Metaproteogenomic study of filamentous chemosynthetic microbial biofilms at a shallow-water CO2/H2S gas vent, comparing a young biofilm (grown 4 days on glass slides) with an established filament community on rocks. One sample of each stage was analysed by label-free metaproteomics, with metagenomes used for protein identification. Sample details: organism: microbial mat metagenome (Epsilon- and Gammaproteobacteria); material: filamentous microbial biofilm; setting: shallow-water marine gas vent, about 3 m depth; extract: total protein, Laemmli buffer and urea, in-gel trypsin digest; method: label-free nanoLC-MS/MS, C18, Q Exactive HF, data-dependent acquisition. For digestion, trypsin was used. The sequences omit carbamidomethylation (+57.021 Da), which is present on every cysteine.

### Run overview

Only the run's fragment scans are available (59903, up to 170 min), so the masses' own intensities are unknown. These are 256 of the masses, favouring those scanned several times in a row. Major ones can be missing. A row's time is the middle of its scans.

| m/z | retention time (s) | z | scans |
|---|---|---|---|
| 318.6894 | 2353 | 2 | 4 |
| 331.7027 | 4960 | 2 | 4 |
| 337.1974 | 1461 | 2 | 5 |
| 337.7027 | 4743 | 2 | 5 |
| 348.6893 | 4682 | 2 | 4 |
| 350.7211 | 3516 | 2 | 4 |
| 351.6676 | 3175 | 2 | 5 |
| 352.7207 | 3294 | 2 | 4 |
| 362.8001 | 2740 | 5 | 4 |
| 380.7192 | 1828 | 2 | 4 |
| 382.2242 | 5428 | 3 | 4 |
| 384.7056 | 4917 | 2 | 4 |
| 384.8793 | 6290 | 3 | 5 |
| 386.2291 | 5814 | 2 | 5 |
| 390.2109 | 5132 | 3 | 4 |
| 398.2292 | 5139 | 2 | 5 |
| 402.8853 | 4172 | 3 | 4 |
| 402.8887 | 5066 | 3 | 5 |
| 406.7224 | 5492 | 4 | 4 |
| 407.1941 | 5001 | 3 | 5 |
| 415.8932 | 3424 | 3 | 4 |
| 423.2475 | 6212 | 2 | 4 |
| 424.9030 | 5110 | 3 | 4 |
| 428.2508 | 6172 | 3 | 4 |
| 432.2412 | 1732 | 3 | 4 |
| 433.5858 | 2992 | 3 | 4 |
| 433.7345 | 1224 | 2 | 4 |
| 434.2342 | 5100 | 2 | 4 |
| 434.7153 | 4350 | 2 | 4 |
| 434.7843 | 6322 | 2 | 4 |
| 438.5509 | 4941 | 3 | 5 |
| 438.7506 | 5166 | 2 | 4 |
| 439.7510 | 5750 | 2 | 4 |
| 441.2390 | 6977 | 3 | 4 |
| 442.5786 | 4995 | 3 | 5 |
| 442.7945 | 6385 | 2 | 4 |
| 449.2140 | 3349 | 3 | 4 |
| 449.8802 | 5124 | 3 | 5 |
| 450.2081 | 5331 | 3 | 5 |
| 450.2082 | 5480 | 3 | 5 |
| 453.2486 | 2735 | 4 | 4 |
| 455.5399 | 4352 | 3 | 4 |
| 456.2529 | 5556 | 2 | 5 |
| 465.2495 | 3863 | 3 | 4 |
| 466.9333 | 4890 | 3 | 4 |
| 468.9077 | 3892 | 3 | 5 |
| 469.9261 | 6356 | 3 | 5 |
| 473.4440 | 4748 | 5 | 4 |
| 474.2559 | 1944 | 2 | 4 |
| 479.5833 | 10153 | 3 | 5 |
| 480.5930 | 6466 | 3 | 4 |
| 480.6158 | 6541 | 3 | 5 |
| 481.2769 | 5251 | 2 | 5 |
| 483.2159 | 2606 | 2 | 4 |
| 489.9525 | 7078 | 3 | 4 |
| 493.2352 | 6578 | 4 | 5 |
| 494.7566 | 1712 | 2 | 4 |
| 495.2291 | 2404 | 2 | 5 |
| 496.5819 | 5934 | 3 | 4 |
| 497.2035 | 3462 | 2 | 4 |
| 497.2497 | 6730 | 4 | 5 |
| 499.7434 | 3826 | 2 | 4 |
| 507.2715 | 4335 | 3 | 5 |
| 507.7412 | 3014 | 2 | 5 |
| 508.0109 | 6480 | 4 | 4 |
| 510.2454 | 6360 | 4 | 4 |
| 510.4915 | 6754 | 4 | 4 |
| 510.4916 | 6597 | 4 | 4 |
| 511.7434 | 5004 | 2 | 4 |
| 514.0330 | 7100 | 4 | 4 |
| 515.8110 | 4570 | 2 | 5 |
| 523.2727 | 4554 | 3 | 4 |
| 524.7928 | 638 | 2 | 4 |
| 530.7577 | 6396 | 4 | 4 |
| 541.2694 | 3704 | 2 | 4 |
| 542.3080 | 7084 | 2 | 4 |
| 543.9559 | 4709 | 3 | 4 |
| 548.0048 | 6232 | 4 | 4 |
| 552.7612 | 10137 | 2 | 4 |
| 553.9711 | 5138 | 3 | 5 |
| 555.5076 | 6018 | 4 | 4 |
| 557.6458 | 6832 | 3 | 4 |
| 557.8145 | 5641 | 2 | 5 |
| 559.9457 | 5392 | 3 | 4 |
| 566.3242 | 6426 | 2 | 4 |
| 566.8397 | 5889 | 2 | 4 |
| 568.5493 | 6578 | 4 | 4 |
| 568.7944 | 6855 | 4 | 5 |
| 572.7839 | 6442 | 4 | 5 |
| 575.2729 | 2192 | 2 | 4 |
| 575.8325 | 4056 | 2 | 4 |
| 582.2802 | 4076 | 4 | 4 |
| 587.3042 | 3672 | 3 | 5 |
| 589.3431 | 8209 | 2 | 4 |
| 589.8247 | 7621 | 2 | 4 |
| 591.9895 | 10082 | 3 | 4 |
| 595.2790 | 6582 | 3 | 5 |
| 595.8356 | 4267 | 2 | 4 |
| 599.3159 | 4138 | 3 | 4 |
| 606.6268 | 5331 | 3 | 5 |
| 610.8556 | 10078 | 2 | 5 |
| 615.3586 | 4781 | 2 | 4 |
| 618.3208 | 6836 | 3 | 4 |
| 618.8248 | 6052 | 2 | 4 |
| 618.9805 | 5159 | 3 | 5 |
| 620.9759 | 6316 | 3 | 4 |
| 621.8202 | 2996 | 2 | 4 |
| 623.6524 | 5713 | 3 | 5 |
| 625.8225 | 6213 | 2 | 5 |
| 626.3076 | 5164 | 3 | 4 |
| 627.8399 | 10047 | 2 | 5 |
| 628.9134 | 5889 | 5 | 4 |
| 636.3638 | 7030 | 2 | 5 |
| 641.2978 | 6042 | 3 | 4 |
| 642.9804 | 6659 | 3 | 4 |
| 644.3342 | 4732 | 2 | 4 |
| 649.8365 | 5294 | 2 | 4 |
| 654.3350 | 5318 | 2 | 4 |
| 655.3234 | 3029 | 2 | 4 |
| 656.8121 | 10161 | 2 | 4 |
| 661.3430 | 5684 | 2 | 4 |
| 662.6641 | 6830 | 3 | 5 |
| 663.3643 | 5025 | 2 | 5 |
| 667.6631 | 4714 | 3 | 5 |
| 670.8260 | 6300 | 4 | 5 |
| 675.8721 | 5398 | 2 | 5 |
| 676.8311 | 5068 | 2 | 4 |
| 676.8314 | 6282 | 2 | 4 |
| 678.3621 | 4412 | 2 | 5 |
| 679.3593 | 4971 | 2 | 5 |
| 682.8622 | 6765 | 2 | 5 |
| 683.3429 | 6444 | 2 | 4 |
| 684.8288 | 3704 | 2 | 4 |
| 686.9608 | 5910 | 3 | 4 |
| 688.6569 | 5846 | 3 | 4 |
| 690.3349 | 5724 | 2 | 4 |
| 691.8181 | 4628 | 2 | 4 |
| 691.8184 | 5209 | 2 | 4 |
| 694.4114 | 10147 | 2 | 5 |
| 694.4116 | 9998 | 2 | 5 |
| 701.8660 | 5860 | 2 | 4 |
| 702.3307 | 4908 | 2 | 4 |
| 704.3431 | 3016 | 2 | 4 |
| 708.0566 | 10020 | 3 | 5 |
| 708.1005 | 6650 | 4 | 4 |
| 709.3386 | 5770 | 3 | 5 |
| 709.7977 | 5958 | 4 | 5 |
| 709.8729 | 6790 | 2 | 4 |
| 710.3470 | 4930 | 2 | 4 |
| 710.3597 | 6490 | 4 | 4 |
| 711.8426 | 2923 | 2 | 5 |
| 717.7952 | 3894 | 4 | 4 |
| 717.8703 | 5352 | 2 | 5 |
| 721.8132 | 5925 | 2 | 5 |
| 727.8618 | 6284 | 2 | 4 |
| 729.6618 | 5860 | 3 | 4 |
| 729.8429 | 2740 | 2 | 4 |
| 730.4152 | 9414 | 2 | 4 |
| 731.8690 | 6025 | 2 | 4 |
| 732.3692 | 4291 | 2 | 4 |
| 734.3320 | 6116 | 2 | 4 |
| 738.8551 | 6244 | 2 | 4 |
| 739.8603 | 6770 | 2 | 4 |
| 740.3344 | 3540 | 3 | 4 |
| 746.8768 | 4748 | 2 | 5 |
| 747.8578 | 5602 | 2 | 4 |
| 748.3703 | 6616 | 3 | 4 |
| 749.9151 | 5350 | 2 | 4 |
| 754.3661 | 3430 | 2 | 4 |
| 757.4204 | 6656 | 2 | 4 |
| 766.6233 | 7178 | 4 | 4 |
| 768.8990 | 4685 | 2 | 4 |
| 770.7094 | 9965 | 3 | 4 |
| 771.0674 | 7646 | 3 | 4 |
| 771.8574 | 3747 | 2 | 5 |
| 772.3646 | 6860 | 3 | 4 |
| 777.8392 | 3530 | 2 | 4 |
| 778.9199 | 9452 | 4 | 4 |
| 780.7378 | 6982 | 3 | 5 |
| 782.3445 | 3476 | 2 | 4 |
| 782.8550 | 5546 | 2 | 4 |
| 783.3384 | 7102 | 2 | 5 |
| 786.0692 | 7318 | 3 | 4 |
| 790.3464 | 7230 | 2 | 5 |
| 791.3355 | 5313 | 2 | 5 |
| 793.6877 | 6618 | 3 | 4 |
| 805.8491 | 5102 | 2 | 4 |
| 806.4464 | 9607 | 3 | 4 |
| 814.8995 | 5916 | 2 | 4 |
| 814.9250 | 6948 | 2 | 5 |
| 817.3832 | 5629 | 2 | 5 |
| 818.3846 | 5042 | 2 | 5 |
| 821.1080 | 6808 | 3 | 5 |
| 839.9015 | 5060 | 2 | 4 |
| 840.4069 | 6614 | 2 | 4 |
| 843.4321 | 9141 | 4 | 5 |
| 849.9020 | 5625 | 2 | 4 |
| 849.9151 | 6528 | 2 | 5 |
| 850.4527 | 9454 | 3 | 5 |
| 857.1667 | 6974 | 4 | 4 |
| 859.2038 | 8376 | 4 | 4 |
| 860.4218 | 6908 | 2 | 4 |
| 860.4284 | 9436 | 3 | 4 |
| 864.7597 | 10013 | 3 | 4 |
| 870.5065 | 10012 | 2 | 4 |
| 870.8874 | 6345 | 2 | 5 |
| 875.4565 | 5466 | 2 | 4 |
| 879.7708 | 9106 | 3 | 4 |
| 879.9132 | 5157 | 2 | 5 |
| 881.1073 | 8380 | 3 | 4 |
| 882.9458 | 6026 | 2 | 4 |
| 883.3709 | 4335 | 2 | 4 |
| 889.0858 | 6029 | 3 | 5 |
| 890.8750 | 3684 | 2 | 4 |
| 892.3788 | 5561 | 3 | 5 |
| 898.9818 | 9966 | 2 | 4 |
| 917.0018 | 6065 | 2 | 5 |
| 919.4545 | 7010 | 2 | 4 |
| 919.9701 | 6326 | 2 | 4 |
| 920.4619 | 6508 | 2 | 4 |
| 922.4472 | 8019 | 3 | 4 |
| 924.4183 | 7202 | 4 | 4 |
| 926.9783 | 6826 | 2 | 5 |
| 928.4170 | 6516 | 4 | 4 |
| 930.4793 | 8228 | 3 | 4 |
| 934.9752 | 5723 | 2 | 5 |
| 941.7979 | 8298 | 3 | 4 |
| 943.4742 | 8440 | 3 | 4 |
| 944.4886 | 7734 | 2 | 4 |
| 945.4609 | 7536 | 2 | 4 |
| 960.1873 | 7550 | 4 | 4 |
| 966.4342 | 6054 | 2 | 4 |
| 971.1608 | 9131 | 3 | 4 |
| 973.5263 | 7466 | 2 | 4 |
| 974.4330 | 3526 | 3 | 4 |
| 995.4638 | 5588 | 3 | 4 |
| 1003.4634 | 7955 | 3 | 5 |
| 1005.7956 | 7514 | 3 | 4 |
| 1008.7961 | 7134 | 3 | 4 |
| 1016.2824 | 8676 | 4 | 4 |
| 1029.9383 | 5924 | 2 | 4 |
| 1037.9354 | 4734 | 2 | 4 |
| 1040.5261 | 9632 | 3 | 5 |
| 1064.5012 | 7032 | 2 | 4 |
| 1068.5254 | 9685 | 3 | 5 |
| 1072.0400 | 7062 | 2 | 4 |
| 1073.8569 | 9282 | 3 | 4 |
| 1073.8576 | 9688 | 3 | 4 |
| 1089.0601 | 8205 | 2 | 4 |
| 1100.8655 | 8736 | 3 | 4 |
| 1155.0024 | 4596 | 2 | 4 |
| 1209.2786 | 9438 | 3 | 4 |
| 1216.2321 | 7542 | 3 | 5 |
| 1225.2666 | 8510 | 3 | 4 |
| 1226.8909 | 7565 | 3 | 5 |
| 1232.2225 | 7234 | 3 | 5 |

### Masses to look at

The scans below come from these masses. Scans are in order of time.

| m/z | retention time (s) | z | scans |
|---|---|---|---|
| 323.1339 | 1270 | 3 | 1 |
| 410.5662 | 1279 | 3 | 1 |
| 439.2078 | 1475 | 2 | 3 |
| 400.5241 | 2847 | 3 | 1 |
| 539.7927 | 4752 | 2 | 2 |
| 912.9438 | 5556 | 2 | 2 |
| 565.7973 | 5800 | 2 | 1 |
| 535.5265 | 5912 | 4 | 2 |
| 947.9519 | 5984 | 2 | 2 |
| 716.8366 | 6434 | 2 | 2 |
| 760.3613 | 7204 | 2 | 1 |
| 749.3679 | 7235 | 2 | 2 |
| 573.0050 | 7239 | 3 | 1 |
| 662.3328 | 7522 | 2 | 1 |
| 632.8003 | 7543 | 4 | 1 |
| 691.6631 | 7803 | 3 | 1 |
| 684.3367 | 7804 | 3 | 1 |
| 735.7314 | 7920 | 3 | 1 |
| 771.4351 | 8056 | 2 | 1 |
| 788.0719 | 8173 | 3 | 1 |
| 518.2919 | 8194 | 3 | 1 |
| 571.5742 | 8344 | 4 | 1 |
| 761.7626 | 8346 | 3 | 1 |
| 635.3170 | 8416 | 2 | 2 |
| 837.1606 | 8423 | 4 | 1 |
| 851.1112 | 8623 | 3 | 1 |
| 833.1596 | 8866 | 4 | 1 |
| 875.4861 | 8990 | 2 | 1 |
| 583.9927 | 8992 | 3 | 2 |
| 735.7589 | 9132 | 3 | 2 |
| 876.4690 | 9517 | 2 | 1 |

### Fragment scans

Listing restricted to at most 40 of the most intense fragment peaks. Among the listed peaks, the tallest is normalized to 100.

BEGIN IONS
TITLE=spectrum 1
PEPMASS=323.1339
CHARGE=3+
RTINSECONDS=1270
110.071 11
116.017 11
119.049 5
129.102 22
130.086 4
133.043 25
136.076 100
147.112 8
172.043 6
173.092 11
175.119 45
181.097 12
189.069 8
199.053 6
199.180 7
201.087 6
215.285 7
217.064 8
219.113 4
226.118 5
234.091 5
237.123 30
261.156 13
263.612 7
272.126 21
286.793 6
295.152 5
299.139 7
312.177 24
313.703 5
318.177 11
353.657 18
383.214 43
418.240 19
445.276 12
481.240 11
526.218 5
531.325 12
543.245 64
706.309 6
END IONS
Call: CTYCAHR 99%
Peak labels:
175.119: y1
312.177: y2
383.214: y3
543.245: y4
272.126: y4++
706.309: y5
353.657: y5++
295.152: y2-NH3
526.218: y4-NH3
263.612: y4-NH3++
133.043: a1
234.091: a2
110.071: immonium H
136.076: immonium Y

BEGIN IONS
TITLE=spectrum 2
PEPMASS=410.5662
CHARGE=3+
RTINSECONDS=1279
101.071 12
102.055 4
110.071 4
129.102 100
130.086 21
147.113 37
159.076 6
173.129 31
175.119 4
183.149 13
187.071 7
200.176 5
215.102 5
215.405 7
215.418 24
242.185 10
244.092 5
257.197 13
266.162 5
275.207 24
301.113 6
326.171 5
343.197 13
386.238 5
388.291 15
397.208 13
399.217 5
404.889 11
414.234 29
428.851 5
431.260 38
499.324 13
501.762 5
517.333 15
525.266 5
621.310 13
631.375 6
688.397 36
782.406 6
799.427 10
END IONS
Call: KVDAQGNEIKK 99%
Peak labels:
147.113: y1
275.207: y2
388.291: y3
517.333: y4
631.375: y5
688.397: y6
501.762: y9++
343.197: b3
414.234: b4
129.102: y1-H2O
130.086: y1-NH3
257.197: y2-H2O
499.324: y4-H2O
799.427: y7-NH3
326.171: b3-NH3
397.208: b4-NH3
525.266: b5-NH3
200.176: a2
386.238: a4
404.889: parent-NH3+++
159.076: int. DA-CO
187.071: int. DA
215.102: int. VD
242.185: int. IK
244.092: int. NE
301.113: int. GNE
101.071: immonium Q
102.055: immonium E

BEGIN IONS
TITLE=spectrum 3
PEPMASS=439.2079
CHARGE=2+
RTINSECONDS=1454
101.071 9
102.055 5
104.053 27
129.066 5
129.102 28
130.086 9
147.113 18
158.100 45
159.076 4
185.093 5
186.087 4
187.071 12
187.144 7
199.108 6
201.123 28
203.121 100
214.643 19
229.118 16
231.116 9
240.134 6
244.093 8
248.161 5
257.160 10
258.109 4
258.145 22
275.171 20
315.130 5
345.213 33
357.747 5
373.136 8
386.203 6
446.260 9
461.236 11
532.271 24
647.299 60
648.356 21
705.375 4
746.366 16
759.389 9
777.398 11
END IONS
Call: MVGEGEQK 50%; MVDAGEQK 35%
Peak labels for the first candidate:
147.113: y1
275.171: y2
461.236: y4
647.299: y6
746.366: y7
231.116: b2
129.102: y1-H2O
130.086: y1-NH3
257.160: y2-H2O
258.145: y2-NH3
386.203: y3-H2O
203.121: a2
159.076: int. GE-CO
187.071: int. GE
244.093: int. GEG
258.109: int. EQ
315.130: int. GEQ
373.136: int. GEGE
101.071: immonium Q
102.055: immonium E
104.053: immonium M

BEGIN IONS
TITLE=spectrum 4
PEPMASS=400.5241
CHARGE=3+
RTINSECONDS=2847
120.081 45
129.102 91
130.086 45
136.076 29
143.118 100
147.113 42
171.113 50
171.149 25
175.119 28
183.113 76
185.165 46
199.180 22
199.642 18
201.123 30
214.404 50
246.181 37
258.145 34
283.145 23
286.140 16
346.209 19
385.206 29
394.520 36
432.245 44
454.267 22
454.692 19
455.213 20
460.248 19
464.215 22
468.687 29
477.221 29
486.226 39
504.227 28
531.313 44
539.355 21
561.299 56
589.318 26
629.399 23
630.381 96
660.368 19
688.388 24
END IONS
Call: no reliable match

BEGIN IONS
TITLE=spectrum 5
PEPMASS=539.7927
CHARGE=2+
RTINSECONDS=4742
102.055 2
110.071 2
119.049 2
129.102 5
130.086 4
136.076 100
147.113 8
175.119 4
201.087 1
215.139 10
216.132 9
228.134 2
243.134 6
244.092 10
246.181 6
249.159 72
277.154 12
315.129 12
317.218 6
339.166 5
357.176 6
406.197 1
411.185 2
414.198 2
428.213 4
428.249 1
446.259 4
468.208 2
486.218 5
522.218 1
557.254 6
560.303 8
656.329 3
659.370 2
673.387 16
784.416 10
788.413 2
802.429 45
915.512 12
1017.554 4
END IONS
Call: YLELNEAVK 99%
Peak labels:
147.113: y1
246.181: y2
317.218: y3
446.259: y4
560.303: y5
673.387: y6
802.429: y7
915.512: y8
277.154: b2
406.197: b3
129.102: y1-H2O
130.086: y1-NH3
428.249: y4-H2O
784.416: y7-H2O
249.159: a2
201.087: int. EA
215.139: int. LE-CO
228.134: int. LN
243.134: int. LE
244.092: int. NE
315.129: int. NEA
339.166: int. ELN-H2O
357.176: int. ELN
414.198: int. NEAV
428.213: int. LNEA
486.218: int. ELNE
102.055: immonium E
136.076: immonium Y

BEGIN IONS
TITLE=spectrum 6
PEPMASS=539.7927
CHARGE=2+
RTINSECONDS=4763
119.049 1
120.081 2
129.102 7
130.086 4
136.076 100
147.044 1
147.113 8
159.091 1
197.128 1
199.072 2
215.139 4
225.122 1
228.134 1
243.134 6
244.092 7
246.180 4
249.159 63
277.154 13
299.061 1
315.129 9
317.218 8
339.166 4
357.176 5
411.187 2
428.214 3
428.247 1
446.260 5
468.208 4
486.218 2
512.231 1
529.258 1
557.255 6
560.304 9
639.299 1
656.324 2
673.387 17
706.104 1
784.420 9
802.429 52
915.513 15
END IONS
Same precursor as scan 5 and at about the same time. Recurring here: scan 5's y1, y2, y3, y4, y5, y6, y7 and y8.
Call: YLELNEAVK 99%
Peak labels:
147.113: y1
246.180: y2
317.218: y3
446.260: y4
560.304: y5
673.387: y6
802.429: y7
915.513: y8
277.154: b2
129.102: y1-H2O
130.086: y1-NH3
428.247: y4-H2O
784.420: y7-H2O
249.159: a2
215.139: int. LE-CO
225.122: int. LE-H2O
228.134: int. LN
243.134: int. LE
244.092: int. NE
315.129: int. NEA
339.166: int. ELN-H2O
357.176: int. ELN
428.214: int. LNEA
486.218: int. ELNE
136.076: immonium Y

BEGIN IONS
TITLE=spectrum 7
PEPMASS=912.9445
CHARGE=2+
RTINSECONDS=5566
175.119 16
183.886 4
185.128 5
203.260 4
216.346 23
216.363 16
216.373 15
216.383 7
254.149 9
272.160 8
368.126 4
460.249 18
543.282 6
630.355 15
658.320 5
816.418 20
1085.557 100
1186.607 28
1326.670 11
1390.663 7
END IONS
Call: ALSYGM(ox)TPTAGEGIGIDR 99%
Peak labels:
175.119: y1
460.249: y4
630.355: y6
816.418: y8
1085.557: y11
543.282: y11++
1186.607: y12
1390.663: y14
185.128: b2
272.160: b3
658.320: y13-H2O++
1326.670: y14-CH4SO
254.149: b3-H2O
368.126: int. YGM(ox)

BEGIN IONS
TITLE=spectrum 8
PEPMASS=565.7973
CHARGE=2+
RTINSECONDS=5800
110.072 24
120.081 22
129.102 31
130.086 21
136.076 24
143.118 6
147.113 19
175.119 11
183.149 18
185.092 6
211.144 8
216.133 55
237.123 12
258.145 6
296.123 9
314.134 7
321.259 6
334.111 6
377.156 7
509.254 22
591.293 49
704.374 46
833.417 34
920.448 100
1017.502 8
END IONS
Call: LPSEIGEMVR 99%
Peak labels:
175.119: y1
591.293: y5
704.374: y6
833.417: y7
920.448: y8
1017.502: y9
509.254: y9++
211.144: b2
183.149: a2
185.092: int. PS
296.123: int. PSE-H2O
314.134: int. PSE

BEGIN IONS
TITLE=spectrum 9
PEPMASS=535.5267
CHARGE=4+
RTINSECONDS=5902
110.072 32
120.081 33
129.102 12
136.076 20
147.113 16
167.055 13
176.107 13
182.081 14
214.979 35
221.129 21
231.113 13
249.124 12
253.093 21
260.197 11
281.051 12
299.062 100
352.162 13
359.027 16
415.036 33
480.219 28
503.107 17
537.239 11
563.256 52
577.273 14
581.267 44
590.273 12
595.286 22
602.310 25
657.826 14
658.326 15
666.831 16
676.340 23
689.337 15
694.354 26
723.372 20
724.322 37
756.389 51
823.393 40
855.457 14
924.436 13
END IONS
Call: HDVQTIIEGPGHVPMHMIK 50%; HDVQTLIEGPGHVPMHMIK 50%
Peak labels for the first candidate:
147.113: y1
260.197: y2
756.389: y6
855.457: y7
602.310: y11++
666.831: y12++
723.372: y13++
253.093: b2
352.162: b3
480.219: b4
581.267: b5
694.354: b6
129.102: y1-H2O
657.826: y12-H2O++
563.256: b5-H2O
676.340: b6-H2O
110.072: immonium H
658.326: y12-H2O++ isotope

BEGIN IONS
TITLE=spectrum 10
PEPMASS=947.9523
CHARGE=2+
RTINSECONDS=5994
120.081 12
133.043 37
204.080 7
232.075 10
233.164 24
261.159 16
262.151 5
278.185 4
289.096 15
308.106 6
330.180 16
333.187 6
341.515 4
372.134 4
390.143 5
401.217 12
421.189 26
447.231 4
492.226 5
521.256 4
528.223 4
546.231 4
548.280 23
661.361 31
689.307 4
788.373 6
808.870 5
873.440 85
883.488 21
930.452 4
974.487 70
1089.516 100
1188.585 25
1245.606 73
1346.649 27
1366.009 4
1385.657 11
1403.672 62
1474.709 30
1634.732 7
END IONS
Call: LFCAGSGIN(deam)TPDITNASR 99%
Peak labels:
262.151: y2
333.187: y3
447.231: y4
548.280: y5
661.361: y6
873.440: y8
974.487: y9
1089.516: y10
1346.649: y13
1403.672: y14
1474.709: y15
1634.732: y16
261.159: b2
421.189: b3
492.226: b4
1385.657: y14-H2O
808.870: y16-H2O++
788.373: b8-H2O
233.164: a2
204.080: int. CA-CO
232.075: int. CA
289.096: int. CAG
308.106: int. FC
120.081: immonium F
133.043: immonium C(cam)

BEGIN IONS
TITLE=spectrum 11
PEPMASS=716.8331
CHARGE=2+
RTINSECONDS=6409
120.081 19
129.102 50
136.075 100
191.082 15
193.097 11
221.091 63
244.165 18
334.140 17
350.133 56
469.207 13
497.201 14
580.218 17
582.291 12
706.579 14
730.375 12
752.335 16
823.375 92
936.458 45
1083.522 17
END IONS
Call: YGEFIACSNFPK 99%
Peak labels:
244.165: y2
752.335: y6
823.375: y7
936.458: y8
1083.522: y9
221.091: b2
350.133: b3
497.201: b4
129.102: y1-H2O
193.097: a2
469.207: a4
334.140: int. GEF
120.081: immonium F
136.075: immonium Y

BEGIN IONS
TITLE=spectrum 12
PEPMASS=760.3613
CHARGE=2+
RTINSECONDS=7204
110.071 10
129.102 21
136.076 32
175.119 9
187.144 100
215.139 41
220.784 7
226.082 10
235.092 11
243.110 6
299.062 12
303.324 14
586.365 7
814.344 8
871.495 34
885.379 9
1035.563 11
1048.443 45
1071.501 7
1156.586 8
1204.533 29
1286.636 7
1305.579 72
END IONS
Call: TITGVYATDIVESE + a sodium ion in place of a proton (+21.982 Da) (site open) 90%
Peak labels:
235.092: y2
814.344: y7
885.379: y8
1048.443: y9
1204.533: y11
1305.579: y12
215.139: b2
1156.586: b11
187.144: a2
136.076: immonium Y

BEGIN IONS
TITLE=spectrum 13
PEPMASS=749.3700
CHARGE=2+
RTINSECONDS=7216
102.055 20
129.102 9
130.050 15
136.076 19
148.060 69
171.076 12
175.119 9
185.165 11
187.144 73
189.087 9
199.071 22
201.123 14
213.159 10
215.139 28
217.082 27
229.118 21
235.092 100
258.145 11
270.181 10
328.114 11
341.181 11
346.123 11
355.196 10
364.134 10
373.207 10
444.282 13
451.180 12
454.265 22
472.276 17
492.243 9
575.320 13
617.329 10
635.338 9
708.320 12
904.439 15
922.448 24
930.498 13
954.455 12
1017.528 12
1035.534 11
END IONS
Call: TITGVYATDIVESE 99%
Peak labels:
148.060: y1
235.092: y2
364.134: y3
215.139: b2
373.207: b4
472.276: b5
635.338: b6
922.448: b9
1035.534: b10
130.050: y1-H2O
217.082: y2-H2O
346.123: y3-H2O
355.196: b4-H2O
454.265: b5-H2O
617.329: b6-H2O
904.439: b9-H2O
1017.528: b10-H2O
187.144: a2
444.282: a5
185.165: int. IV-CO
201.123: int. DI-CO
213.159: int. IV
229.118: int. DI
258.145: int. TGV
451.180: int. YATD
102.055: immonium E
136.076: immonium Y

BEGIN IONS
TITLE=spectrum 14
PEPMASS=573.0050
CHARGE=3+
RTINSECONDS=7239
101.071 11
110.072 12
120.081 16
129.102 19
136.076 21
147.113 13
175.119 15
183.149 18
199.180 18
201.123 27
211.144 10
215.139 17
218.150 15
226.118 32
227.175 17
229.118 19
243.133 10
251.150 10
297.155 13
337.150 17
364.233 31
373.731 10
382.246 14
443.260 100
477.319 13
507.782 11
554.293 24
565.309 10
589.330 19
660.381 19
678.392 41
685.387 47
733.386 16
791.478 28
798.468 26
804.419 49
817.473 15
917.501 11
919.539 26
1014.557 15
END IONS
Call: IIHISNLQIIEPQAK 99%
Peak labels:
147.113: y1
218.150: y2
443.260: y4
685.387: y6
798.468: y7
227.175: b2
364.233: b3
477.319: b4
678.392: b6
791.478: b7
919.539: b8
129.102: y1-H2O
201.123: y2-NH3
554.293: y5-H2O
660.381: b6-H2O
199.180: a2
215.139: int. IE-CO
226.118: int. PQ
243.133: int. IE
251.150: int. IH
297.155: int. PQA
101.071: immonium Q
110.072: immonium H

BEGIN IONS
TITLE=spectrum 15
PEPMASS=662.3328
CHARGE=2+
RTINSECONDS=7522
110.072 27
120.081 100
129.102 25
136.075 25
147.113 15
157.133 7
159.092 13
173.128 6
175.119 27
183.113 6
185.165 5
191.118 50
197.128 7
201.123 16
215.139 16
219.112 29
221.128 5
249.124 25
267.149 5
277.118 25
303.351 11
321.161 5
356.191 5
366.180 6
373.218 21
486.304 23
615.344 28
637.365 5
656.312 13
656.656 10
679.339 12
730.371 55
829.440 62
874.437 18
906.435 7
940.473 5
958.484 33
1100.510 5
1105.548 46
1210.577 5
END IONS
Call: AFFEVDELPTR 99%
Peak labels:
175.119: y1
373.218: y3
486.304: y4
615.344: y5
730.371: y6
829.440: y7
958.484: y8
1105.548: y9
219.112: b2
366.180: b3
356.191: y3-NH3
940.473: y8-H2O
191.118: a2
249.124: int. FE-CO
277.118: int. FE
120.081: immonium F

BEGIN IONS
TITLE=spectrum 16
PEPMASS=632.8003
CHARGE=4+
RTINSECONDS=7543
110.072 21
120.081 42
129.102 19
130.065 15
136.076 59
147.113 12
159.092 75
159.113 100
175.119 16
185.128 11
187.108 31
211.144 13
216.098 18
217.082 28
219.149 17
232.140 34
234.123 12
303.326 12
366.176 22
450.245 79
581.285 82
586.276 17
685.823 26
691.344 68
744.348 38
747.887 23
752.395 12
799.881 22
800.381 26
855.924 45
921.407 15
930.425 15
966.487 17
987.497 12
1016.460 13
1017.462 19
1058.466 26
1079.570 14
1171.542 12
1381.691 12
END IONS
Call: EVHIVSAHNPNDGVEWYMGAFR 90%
Peak labels:
175.119: y1
450.245: y4
581.285: y5
744.348: y6
930.425: y7
800.381: y21+++
366.176: b3
987.497: b9
685.823: b13++
799.881: b15++
1016.460: y18-H2O++
159.113: int. VS-CO
187.108: int. VS
110.072: immonium H
120.081: immonium F
136.076: immonium Y
159.092: immonium W

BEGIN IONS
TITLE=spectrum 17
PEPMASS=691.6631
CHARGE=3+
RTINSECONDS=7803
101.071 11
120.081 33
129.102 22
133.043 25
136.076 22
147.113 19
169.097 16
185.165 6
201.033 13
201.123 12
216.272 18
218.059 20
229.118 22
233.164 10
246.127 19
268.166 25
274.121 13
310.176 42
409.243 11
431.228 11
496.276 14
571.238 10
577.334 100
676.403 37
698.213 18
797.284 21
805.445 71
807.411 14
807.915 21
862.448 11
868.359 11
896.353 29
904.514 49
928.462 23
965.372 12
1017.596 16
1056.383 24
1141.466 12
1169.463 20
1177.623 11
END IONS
Call: GCNQSEVVCLVEVPAVYK with a sodium ion in place of a proton (+21.982 Da); the site is not settled 90%
Peak labels:
147.113: y1
310.176: y2
409.243: y3
577.334: y5
676.403: y6
805.445: y7
904.514: y8
1017.596: y9
1177.623: y10
807.411: y14++
928.462: y16++
218.059: b2
698.213: b6
797.284: b7
896.353: b8
1056.383: b9
1169.463: b10
129.102: y1-H2O
868.359: a8
1141.466: a10
169.097: int. PA
201.123: int. VE-CO
229.118: int. VE
246.127: int. CL-CO
268.166: int. VPA
274.121: int. CL
431.228: int. PAVY
101.071: immonium Q
133.043: immonium C(cam)
136.076: immonium Y
807.915: y14++ isotope

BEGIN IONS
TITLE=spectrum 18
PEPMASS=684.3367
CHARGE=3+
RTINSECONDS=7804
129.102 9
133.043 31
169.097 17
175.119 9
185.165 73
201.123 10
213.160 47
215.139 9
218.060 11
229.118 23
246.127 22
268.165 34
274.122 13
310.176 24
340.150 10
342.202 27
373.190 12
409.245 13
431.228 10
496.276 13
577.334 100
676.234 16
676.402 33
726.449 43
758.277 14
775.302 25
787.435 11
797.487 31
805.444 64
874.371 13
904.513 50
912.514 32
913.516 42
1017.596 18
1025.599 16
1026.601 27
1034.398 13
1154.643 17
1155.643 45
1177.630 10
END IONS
Relative to scan 17, the neutral mass is about 21.98 Da lighter. The peaks in common include scan 17's y2, y3, y5, y6, y7, y8, y9 and y10. Moved by the same mass: scan 17's b6 to 676.234, b7 to 775.302, b8 to 874.371, b9 to 1034.398.
Call: GCNQSEVVCLVEVPAVYK 99%
Peak labels:
310.176: y2
409.245: y3
577.334: y5
676.402: y6
805.444: y7
904.513: y8
1017.596: y9
1177.630: y10
218.060: b2
676.234: b6
775.302: b7
874.371: b8
1034.398: b9
129.102: y1-H2O
787.435: y7-H2O
758.277: b7-NH3
169.097: int. PA
201.123: int. EV-CO
229.118: int. EV
246.127: int. CL-CO
268.165: int. VPA
274.122: int. CL
373.190: int. VCL
431.228: int. PAVY
133.043: immonium C(cam)
Probable co-eluting peptide: LVELDAPEIIVR, charge 2, m/z 683.90; its peaks: y1 175.119, b2 213.160, b3 342.202, y6 726.449, y7 797.487, y8 912.514, y9 1025.599, y10 1154.643

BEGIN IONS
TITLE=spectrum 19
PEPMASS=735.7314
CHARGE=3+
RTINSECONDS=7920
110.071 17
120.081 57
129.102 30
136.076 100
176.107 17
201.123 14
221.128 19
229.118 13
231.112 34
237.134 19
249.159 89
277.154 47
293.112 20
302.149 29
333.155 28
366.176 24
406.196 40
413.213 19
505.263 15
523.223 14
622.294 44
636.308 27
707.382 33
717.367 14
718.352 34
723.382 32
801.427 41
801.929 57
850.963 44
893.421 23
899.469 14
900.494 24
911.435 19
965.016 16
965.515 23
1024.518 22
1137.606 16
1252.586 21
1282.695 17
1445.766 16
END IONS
Call: LYEVVGVYGETIKEIVHEK 90%
Peak labels:
413.213: y3
1282.695: y11
1445.766: y12
723.382: y12++
801.427: y14++
850.963: y15++
900.494: y16++
965.016: y17++
277.154: b2
406.196: b3
505.263: b4
965.515: b17++
129.102: y1-H2O
249.159: a2
201.123: int. EV-CO
229.118: int. EV
237.134: int. VH
293.112: int. YE
366.176: int. VHE
110.071: immonium H
136.076: immonium Y
801.929: y14++ isotope

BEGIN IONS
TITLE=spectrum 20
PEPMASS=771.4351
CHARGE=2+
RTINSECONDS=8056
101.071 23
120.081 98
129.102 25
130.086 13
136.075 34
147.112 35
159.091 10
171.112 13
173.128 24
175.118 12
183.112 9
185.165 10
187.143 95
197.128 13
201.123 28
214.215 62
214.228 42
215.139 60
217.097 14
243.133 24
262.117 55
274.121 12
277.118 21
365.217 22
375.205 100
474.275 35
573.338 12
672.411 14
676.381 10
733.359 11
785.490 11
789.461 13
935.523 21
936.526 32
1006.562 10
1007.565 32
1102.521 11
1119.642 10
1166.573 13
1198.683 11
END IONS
Call: TLEN(deam)GLQIVVVPMK 85%
Peak labels:
147.112: y1
375.205: y3
474.275: y4
573.338: y5
672.411: y6
785.490: y7
1198.683: y11
215.139: b2
129.102: y1-H2O
130.086: y1-NH3
197.128: b2-H2O
187.143: a2
101.071: immonium Q

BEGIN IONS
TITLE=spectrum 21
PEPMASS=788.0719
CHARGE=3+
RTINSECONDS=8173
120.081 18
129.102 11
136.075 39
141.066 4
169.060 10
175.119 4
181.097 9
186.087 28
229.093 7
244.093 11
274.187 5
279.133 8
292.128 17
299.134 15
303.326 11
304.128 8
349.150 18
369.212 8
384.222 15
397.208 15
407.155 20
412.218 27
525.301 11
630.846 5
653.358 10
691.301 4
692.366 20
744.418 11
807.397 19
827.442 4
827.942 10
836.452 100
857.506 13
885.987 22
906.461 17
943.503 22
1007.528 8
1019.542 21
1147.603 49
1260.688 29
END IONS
Call: ANYQDVPSNIIGAIVDSNSTRK 99%
Peak labels:
692.366: y6
807.397: y7
906.461: y8
1019.542: y9
1147.603: y11
1260.688: y12
630.846: y12++
744.418: y14++
836.452: y16++
885.987: y17++
943.503: y18++
1007.528: y19++
186.087: b2
349.150: b3
691.301: b6
129.102: y1-H2O
827.442: y16-H2O++
827.942: y16-NH3++
169.060: b2-NH3
244.093: int. QD
292.128: int. YQ
299.134: int. PSN
407.155: int. YQD
412.218: int. PSNI
525.301: int. PSNII
136.075: immonium Y

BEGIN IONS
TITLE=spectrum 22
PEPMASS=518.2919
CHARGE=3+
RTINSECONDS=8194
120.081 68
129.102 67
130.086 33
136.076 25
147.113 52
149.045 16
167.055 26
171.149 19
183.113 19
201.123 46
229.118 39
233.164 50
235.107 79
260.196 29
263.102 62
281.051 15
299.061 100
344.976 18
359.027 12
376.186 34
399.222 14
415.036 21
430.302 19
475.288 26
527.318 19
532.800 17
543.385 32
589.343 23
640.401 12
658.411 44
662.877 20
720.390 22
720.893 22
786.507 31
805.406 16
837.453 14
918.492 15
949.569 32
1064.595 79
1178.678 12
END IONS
Call: no reliable match

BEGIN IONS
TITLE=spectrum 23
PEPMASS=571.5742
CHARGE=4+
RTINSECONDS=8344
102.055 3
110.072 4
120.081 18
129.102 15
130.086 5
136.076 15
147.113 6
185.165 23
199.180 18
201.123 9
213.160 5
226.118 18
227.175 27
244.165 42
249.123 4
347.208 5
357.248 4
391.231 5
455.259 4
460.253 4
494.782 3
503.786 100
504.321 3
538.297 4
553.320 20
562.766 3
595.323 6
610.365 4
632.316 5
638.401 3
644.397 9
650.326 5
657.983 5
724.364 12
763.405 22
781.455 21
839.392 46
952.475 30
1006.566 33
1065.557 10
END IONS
Call: KAFTFEDLLLVPQHSTVLPK 99%
Peak labels:
147.113: y1
244.165: y2
357.248: y3
644.397: y6
781.455: y7
391.231: y7++
455.259: y8++
1006.566: y9
503.786: y9++
553.320: y10++
347.208: b3
595.323: b5
724.364: b6
839.392: b7
952.475: b8
1065.557: b9
129.102: y1-H2O
130.086: y1-NH3
494.782: y9-H2O++
185.165: int. LV-CO
199.180: int. LL-CO
201.123: int. TV
213.160: int. LV
226.118: int. PQ
227.175: int. LL
249.123: int. FT
650.326: int. PQHSTV
102.055: immonium E
110.072: immonium H
120.081: immonium F

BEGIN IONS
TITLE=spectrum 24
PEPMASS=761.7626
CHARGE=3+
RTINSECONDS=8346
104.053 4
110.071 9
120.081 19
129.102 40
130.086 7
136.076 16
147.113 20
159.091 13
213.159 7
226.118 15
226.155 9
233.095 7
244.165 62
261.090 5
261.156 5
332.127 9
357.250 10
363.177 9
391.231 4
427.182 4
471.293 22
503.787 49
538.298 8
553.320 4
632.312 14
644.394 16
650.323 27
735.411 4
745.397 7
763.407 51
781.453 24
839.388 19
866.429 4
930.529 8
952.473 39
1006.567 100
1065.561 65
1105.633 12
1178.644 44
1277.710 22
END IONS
Same neutral mass as scan 23, in a different charge state and at about the same time. Shared peaks include that scan's y2, y3, y6, y7, y7++, y9, y9++ and y10++.
Call: KAFTFEDLLLVPQHSTVLPK 99%
Peak labels:
147.113: y1
244.165: y2
357.250: y3
644.394: y6
781.453: y7
391.231: y7++
1006.567: y9
503.787: y9++
1105.633: y10
553.320: y10++
839.388: b7
952.473: b8
1065.561: b9
1178.644: b10
1277.710: b11
129.102: y1-H2O
130.086: y1-NH3
226.155: y2-H2O
213.159: int. LV
226.118: int. PQ
363.177: int. PQH
650.323: int. PQHSTV
110.071: immonium H
120.081: immonium F

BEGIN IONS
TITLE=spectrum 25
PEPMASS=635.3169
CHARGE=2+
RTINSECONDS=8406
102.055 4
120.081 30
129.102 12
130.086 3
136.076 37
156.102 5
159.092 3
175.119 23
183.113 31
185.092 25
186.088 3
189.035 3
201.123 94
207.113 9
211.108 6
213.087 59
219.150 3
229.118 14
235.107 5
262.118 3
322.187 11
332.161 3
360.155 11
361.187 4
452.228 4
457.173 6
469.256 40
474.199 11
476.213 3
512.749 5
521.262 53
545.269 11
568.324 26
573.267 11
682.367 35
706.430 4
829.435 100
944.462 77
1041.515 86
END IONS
Call: EVPDFNVFFR 99%
Peak labels:
175.119: y1
322.187: y2
469.256: y3
568.324: y4
682.367: y5
829.435: y6
944.462: y7
1041.515: y8
521.262: y8++
229.118: b2
452.228: y3-NH3
512.749: y8-NH3++
211.108: b2-H2O
102.055: a1
201.123: a2
185.092: int. PD-CO
213.087: int. PD
262.118: int. FN
360.155: int. PDF
361.187: int. FNV
474.199: int. PDFN
476.213: int. DFNV
573.267: int. PDFNV
120.081: immonium F

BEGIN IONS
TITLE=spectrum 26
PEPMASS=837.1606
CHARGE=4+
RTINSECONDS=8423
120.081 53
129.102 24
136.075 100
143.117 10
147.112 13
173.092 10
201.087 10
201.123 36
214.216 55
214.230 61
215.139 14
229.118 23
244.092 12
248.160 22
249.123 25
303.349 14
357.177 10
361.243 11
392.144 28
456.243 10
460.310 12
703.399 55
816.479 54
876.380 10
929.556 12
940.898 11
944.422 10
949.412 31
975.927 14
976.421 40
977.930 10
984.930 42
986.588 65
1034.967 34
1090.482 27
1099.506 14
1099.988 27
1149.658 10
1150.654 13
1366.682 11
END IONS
Call: QLEKDTERDNFM(ox)SSAEAVEYGLIDQVLTK 90%
Peak labels:
147.112: y1
248.160: y2
361.243: y3
460.310: y4
703.399: y6
816.479: y7
929.556: y8
986.588: y9
1149.658: y10
949.412: b16++
984.930: b17++
129.102: y1-H2O
876.380: b15-NH3++
940.898: b16-NH3++
975.927: b17-H2O++
976.421: b17-NH3++
1090.482: b19-NH3++
173.092: int. AE-CO
201.087: int. AE
201.123: int. VE-CO
215.139: int. LT
229.118: int. VE
244.092: int. DQ
357.177: int. IDQ
456.243: int. IDQV
120.081: immonium F
136.075: immonium Y
1150.654: y10 isotope

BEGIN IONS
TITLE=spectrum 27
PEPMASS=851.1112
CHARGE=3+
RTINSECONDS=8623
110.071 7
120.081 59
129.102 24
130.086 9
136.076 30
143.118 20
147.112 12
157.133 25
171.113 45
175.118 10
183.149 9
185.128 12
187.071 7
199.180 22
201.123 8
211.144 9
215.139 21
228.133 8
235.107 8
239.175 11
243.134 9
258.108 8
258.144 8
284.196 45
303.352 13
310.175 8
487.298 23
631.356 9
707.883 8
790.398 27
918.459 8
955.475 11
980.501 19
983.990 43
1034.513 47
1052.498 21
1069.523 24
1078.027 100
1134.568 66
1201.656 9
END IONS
Call: VAILSTGSELLELGEVQTSDAQIR, carrying a sodium ion in place of a proton (+21.982 Da) at an undetermined site 40%
Peak labels:
175.118: y1
487.298: y4
790.398: y7
918.459: y8
955.475: y17++
983.990: y18++
1034.513: y19++
1078.027: y20++
1134.568: y21++
171.113: b2
284.196: b3
143.118: a2
157.133: int. AI-CO
185.128: int. AI
187.071: int. GE
201.123: int. LS
215.139: int. LE-CO
228.133: int. VQ
243.134: int. LE

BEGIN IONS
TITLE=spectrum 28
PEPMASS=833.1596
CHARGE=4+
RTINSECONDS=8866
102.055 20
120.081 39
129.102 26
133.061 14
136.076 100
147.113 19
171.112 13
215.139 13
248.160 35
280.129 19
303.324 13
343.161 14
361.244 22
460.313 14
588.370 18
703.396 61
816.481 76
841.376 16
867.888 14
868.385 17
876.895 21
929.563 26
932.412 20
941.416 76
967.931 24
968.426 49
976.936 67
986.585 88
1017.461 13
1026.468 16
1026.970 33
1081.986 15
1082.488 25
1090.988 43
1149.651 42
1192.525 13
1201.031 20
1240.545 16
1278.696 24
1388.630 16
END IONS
Relative to scan 26, this peptide measures about 16.00 Da lighter. Shared peaks include that scan's y2, y3, y4, y6, y7, y8, y9 and y10. Shifted by that mass, divided by the ion's charge: scan 26's b16++ to 941.416, b17++ to 976.936.
Call: QLEKDTERDNFMSSAEAVEYGLIDQVLTK 99%
Peak labels:
147.113: y1
248.160: y2
361.244: y3
460.313: y4
588.370: y5
703.396: y6
816.481: y7
929.563: y8
986.585: y9
1149.651: y10
1278.696: y11
841.376: b14++
876.895: b15++
941.416: b16++
976.936: b17++
1026.468: b18++
1090.988: b19++
1201.031: b21++
129.102: y1-H2O
867.888: b15-H2O++
868.385: b15-NH3++
932.412: b16-H2O++
967.931: b17-H2O++
968.426: b17-NH3++
1017.461: b18-H2O++
1081.986: b19-H2O++
1192.525: b21-NH3++
171.112: int. AV
215.139: int. LT
343.161: int. DQV
102.055: immonium E
120.081: immonium F
136.076: immonium Y
1026.970: b18++ isotope
1082.488: b19-H2O++ isotope

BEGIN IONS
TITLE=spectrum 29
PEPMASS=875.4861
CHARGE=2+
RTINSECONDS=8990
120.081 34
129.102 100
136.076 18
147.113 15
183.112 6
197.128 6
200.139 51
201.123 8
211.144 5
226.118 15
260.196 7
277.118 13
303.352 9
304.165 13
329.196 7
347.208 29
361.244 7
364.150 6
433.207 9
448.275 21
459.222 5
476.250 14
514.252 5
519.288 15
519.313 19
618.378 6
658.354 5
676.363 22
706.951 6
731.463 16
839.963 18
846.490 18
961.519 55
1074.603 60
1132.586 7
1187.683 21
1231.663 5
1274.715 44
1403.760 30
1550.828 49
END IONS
Call: AKFESLIDDLVASTIK 99%
Peak labels:
147.113: y1
260.196: y2
361.244: y3
448.275: y4
519.313: y5
618.378: y6
731.463: y7
846.490: y8
961.519: y9
1074.603: y10
1187.683: y11
1274.715: y12
1403.760: y13
1550.828: y14
839.963: y15++
200.139: b2
347.208: b3
476.250: b4
676.363: b6
1132.586: b10
1231.663: b11
129.102: y1-H2O
183.112: b2-NH3
329.196: b3-H2O
459.222: b4-NH3
658.354: b6-H2O
201.123: int. SL
277.118: int. FE
364.150: int. FES
120.081: immonium F

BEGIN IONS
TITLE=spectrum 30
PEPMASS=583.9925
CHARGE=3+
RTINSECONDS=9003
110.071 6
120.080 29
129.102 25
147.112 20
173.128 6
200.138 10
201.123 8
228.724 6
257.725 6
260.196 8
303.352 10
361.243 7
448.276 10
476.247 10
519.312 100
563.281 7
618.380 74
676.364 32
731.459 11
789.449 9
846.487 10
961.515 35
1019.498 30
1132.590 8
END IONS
Same neutral mass as scan 29, at another charge and at about the same time. Shared peaks include scan 29's y2, y3, y4, y5, y6, y7, y8 and y9.
Call: AKFESLIDDLVASTIK 99%
Peak labels:
147.112: y1
260.196: y2
361.243: y3
448.276: y4
519.312: y5
618.380: y6
731.459: y7
846.487: y8
961.515: y9
200.138: b2
476.247: b4
563.281: b5
676.364: b6
789.449: b7
1019.498: b9
1132.590: b10
129.102: y1-H2O
173.128: int. SL-CO
201.123: int. SL
120.080: immonium F

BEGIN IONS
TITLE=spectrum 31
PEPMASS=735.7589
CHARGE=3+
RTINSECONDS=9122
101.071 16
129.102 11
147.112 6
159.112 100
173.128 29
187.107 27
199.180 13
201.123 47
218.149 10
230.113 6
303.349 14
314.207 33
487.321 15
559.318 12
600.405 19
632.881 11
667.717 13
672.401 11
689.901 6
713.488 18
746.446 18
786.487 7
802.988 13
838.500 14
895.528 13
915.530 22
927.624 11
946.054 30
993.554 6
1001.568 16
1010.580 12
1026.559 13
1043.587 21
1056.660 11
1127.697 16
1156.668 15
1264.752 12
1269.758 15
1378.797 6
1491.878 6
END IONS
Call: SVQTNAIINHAETIILGGLIK 99%
Peak labels:
147.112: y1
487.321: y5
600.405: y6
713.488: y7
927.624: y9
1056.660: y10
1127.697: y11
1264.752: y12
632.881: y12++
1378.797: y13
689.901: y13++
1491.878: y14
746.446: y14++
802.988: y15++
838.500: y16++
895.528: y17++
946.054: y18++
187.107: b2
129.102: y1-H2O
1001.568: y19-NH3++
159.112: a2
230.113: int. QT
101.071: immonium Q

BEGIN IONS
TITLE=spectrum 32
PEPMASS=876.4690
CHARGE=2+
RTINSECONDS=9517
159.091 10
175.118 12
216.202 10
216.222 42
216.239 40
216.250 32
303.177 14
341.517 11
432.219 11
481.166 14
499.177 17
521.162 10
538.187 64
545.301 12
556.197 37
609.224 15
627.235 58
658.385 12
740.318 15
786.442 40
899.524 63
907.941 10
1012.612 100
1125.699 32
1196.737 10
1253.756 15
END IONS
Call: (pyro)-QDGNTGAILIQLLEQR 99%
Peak labels:
175.118: y1
303.177: y2
432.219: y3
545.301: y4
658.385: y5
786.442: y6
899.524: y7
1012.612: y8
1125.699: y9
1196.737: y10
1253.756: y11
499.177: b5
556.197: b6
627.235: b7
740.318: b8
481.166: b5-H2O
538.187: b6-H2O
609.224: b7-H2O

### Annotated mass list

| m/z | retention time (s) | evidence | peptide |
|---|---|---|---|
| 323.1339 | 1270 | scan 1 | CTYCAHR |
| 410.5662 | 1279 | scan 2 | KVDAQGNEIKK |
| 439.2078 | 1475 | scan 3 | MVGEGEQK (uncertain) |
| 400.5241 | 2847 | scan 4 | unassigned |
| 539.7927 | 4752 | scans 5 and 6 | YLELNEAVK |
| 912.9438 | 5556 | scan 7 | ALSYGM(ox)TPTAGEGIGIDR |
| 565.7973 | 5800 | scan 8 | LPSEIGEMVR |
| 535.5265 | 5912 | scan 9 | HDVQTIIEGPGHVPMHMIK (I or L uncertain) |
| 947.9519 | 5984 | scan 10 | LFCAGSGIN(deam)TPDITNASR |
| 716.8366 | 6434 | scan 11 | YGEFIACSNFPK |
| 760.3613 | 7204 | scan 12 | TITGVYATDIVESE + a sodium ion in place of a proton (+21.982 Da) (site open) |
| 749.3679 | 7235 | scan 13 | TITGVYATDIVESE |
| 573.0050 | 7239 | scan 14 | IIHISNLQIIEPQAK |
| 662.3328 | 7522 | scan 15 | AFFEVDELPTR |
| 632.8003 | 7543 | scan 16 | EVHIVSAHNPNDGVEWYMGAFR |
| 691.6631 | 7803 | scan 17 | GCNQSEVVCLVEVPAVYK with a sodium ion in place of a proton (+21.982 Da); the site is not settled |
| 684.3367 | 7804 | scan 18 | GCNQSEVVCLVEVPAVYK |
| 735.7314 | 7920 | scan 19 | LYEVVGVYGETIKEIVHEK |
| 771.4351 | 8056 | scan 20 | TLEN(deam)GLQIVVVPMK |
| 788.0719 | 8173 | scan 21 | ANYQDVPSNIIGAIVDSNSTRK |
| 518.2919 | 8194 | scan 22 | unassigned |
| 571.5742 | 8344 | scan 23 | KAFTFEDLLLVPQHSTVLPK |
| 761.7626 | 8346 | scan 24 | KAFTFEDLLLVPQHSTVLPK |
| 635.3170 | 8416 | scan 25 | EVPDFNVFFR |
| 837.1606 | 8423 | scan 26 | QLEKDTERDNFM(ox)SSAEAVEYGLIDQVLTK |
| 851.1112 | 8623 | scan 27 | VAILSTGSELLELGEVQTSDAQIR, carrying a sodium ion in place of a proton (+21.982 Da) at an undetermined site (only a guess) |
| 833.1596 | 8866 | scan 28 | QLEKDTERDNFMSSAEAVEYGLIDQVLTK |
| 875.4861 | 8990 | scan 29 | AKFESLIDDLVASTIK |
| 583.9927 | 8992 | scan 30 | AKFESLIDDLVASTIK |
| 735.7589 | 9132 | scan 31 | SVQTNAIINHAETIILGGLIK |
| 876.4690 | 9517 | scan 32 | (pyro)-QDGNTGAILIQLLEQR |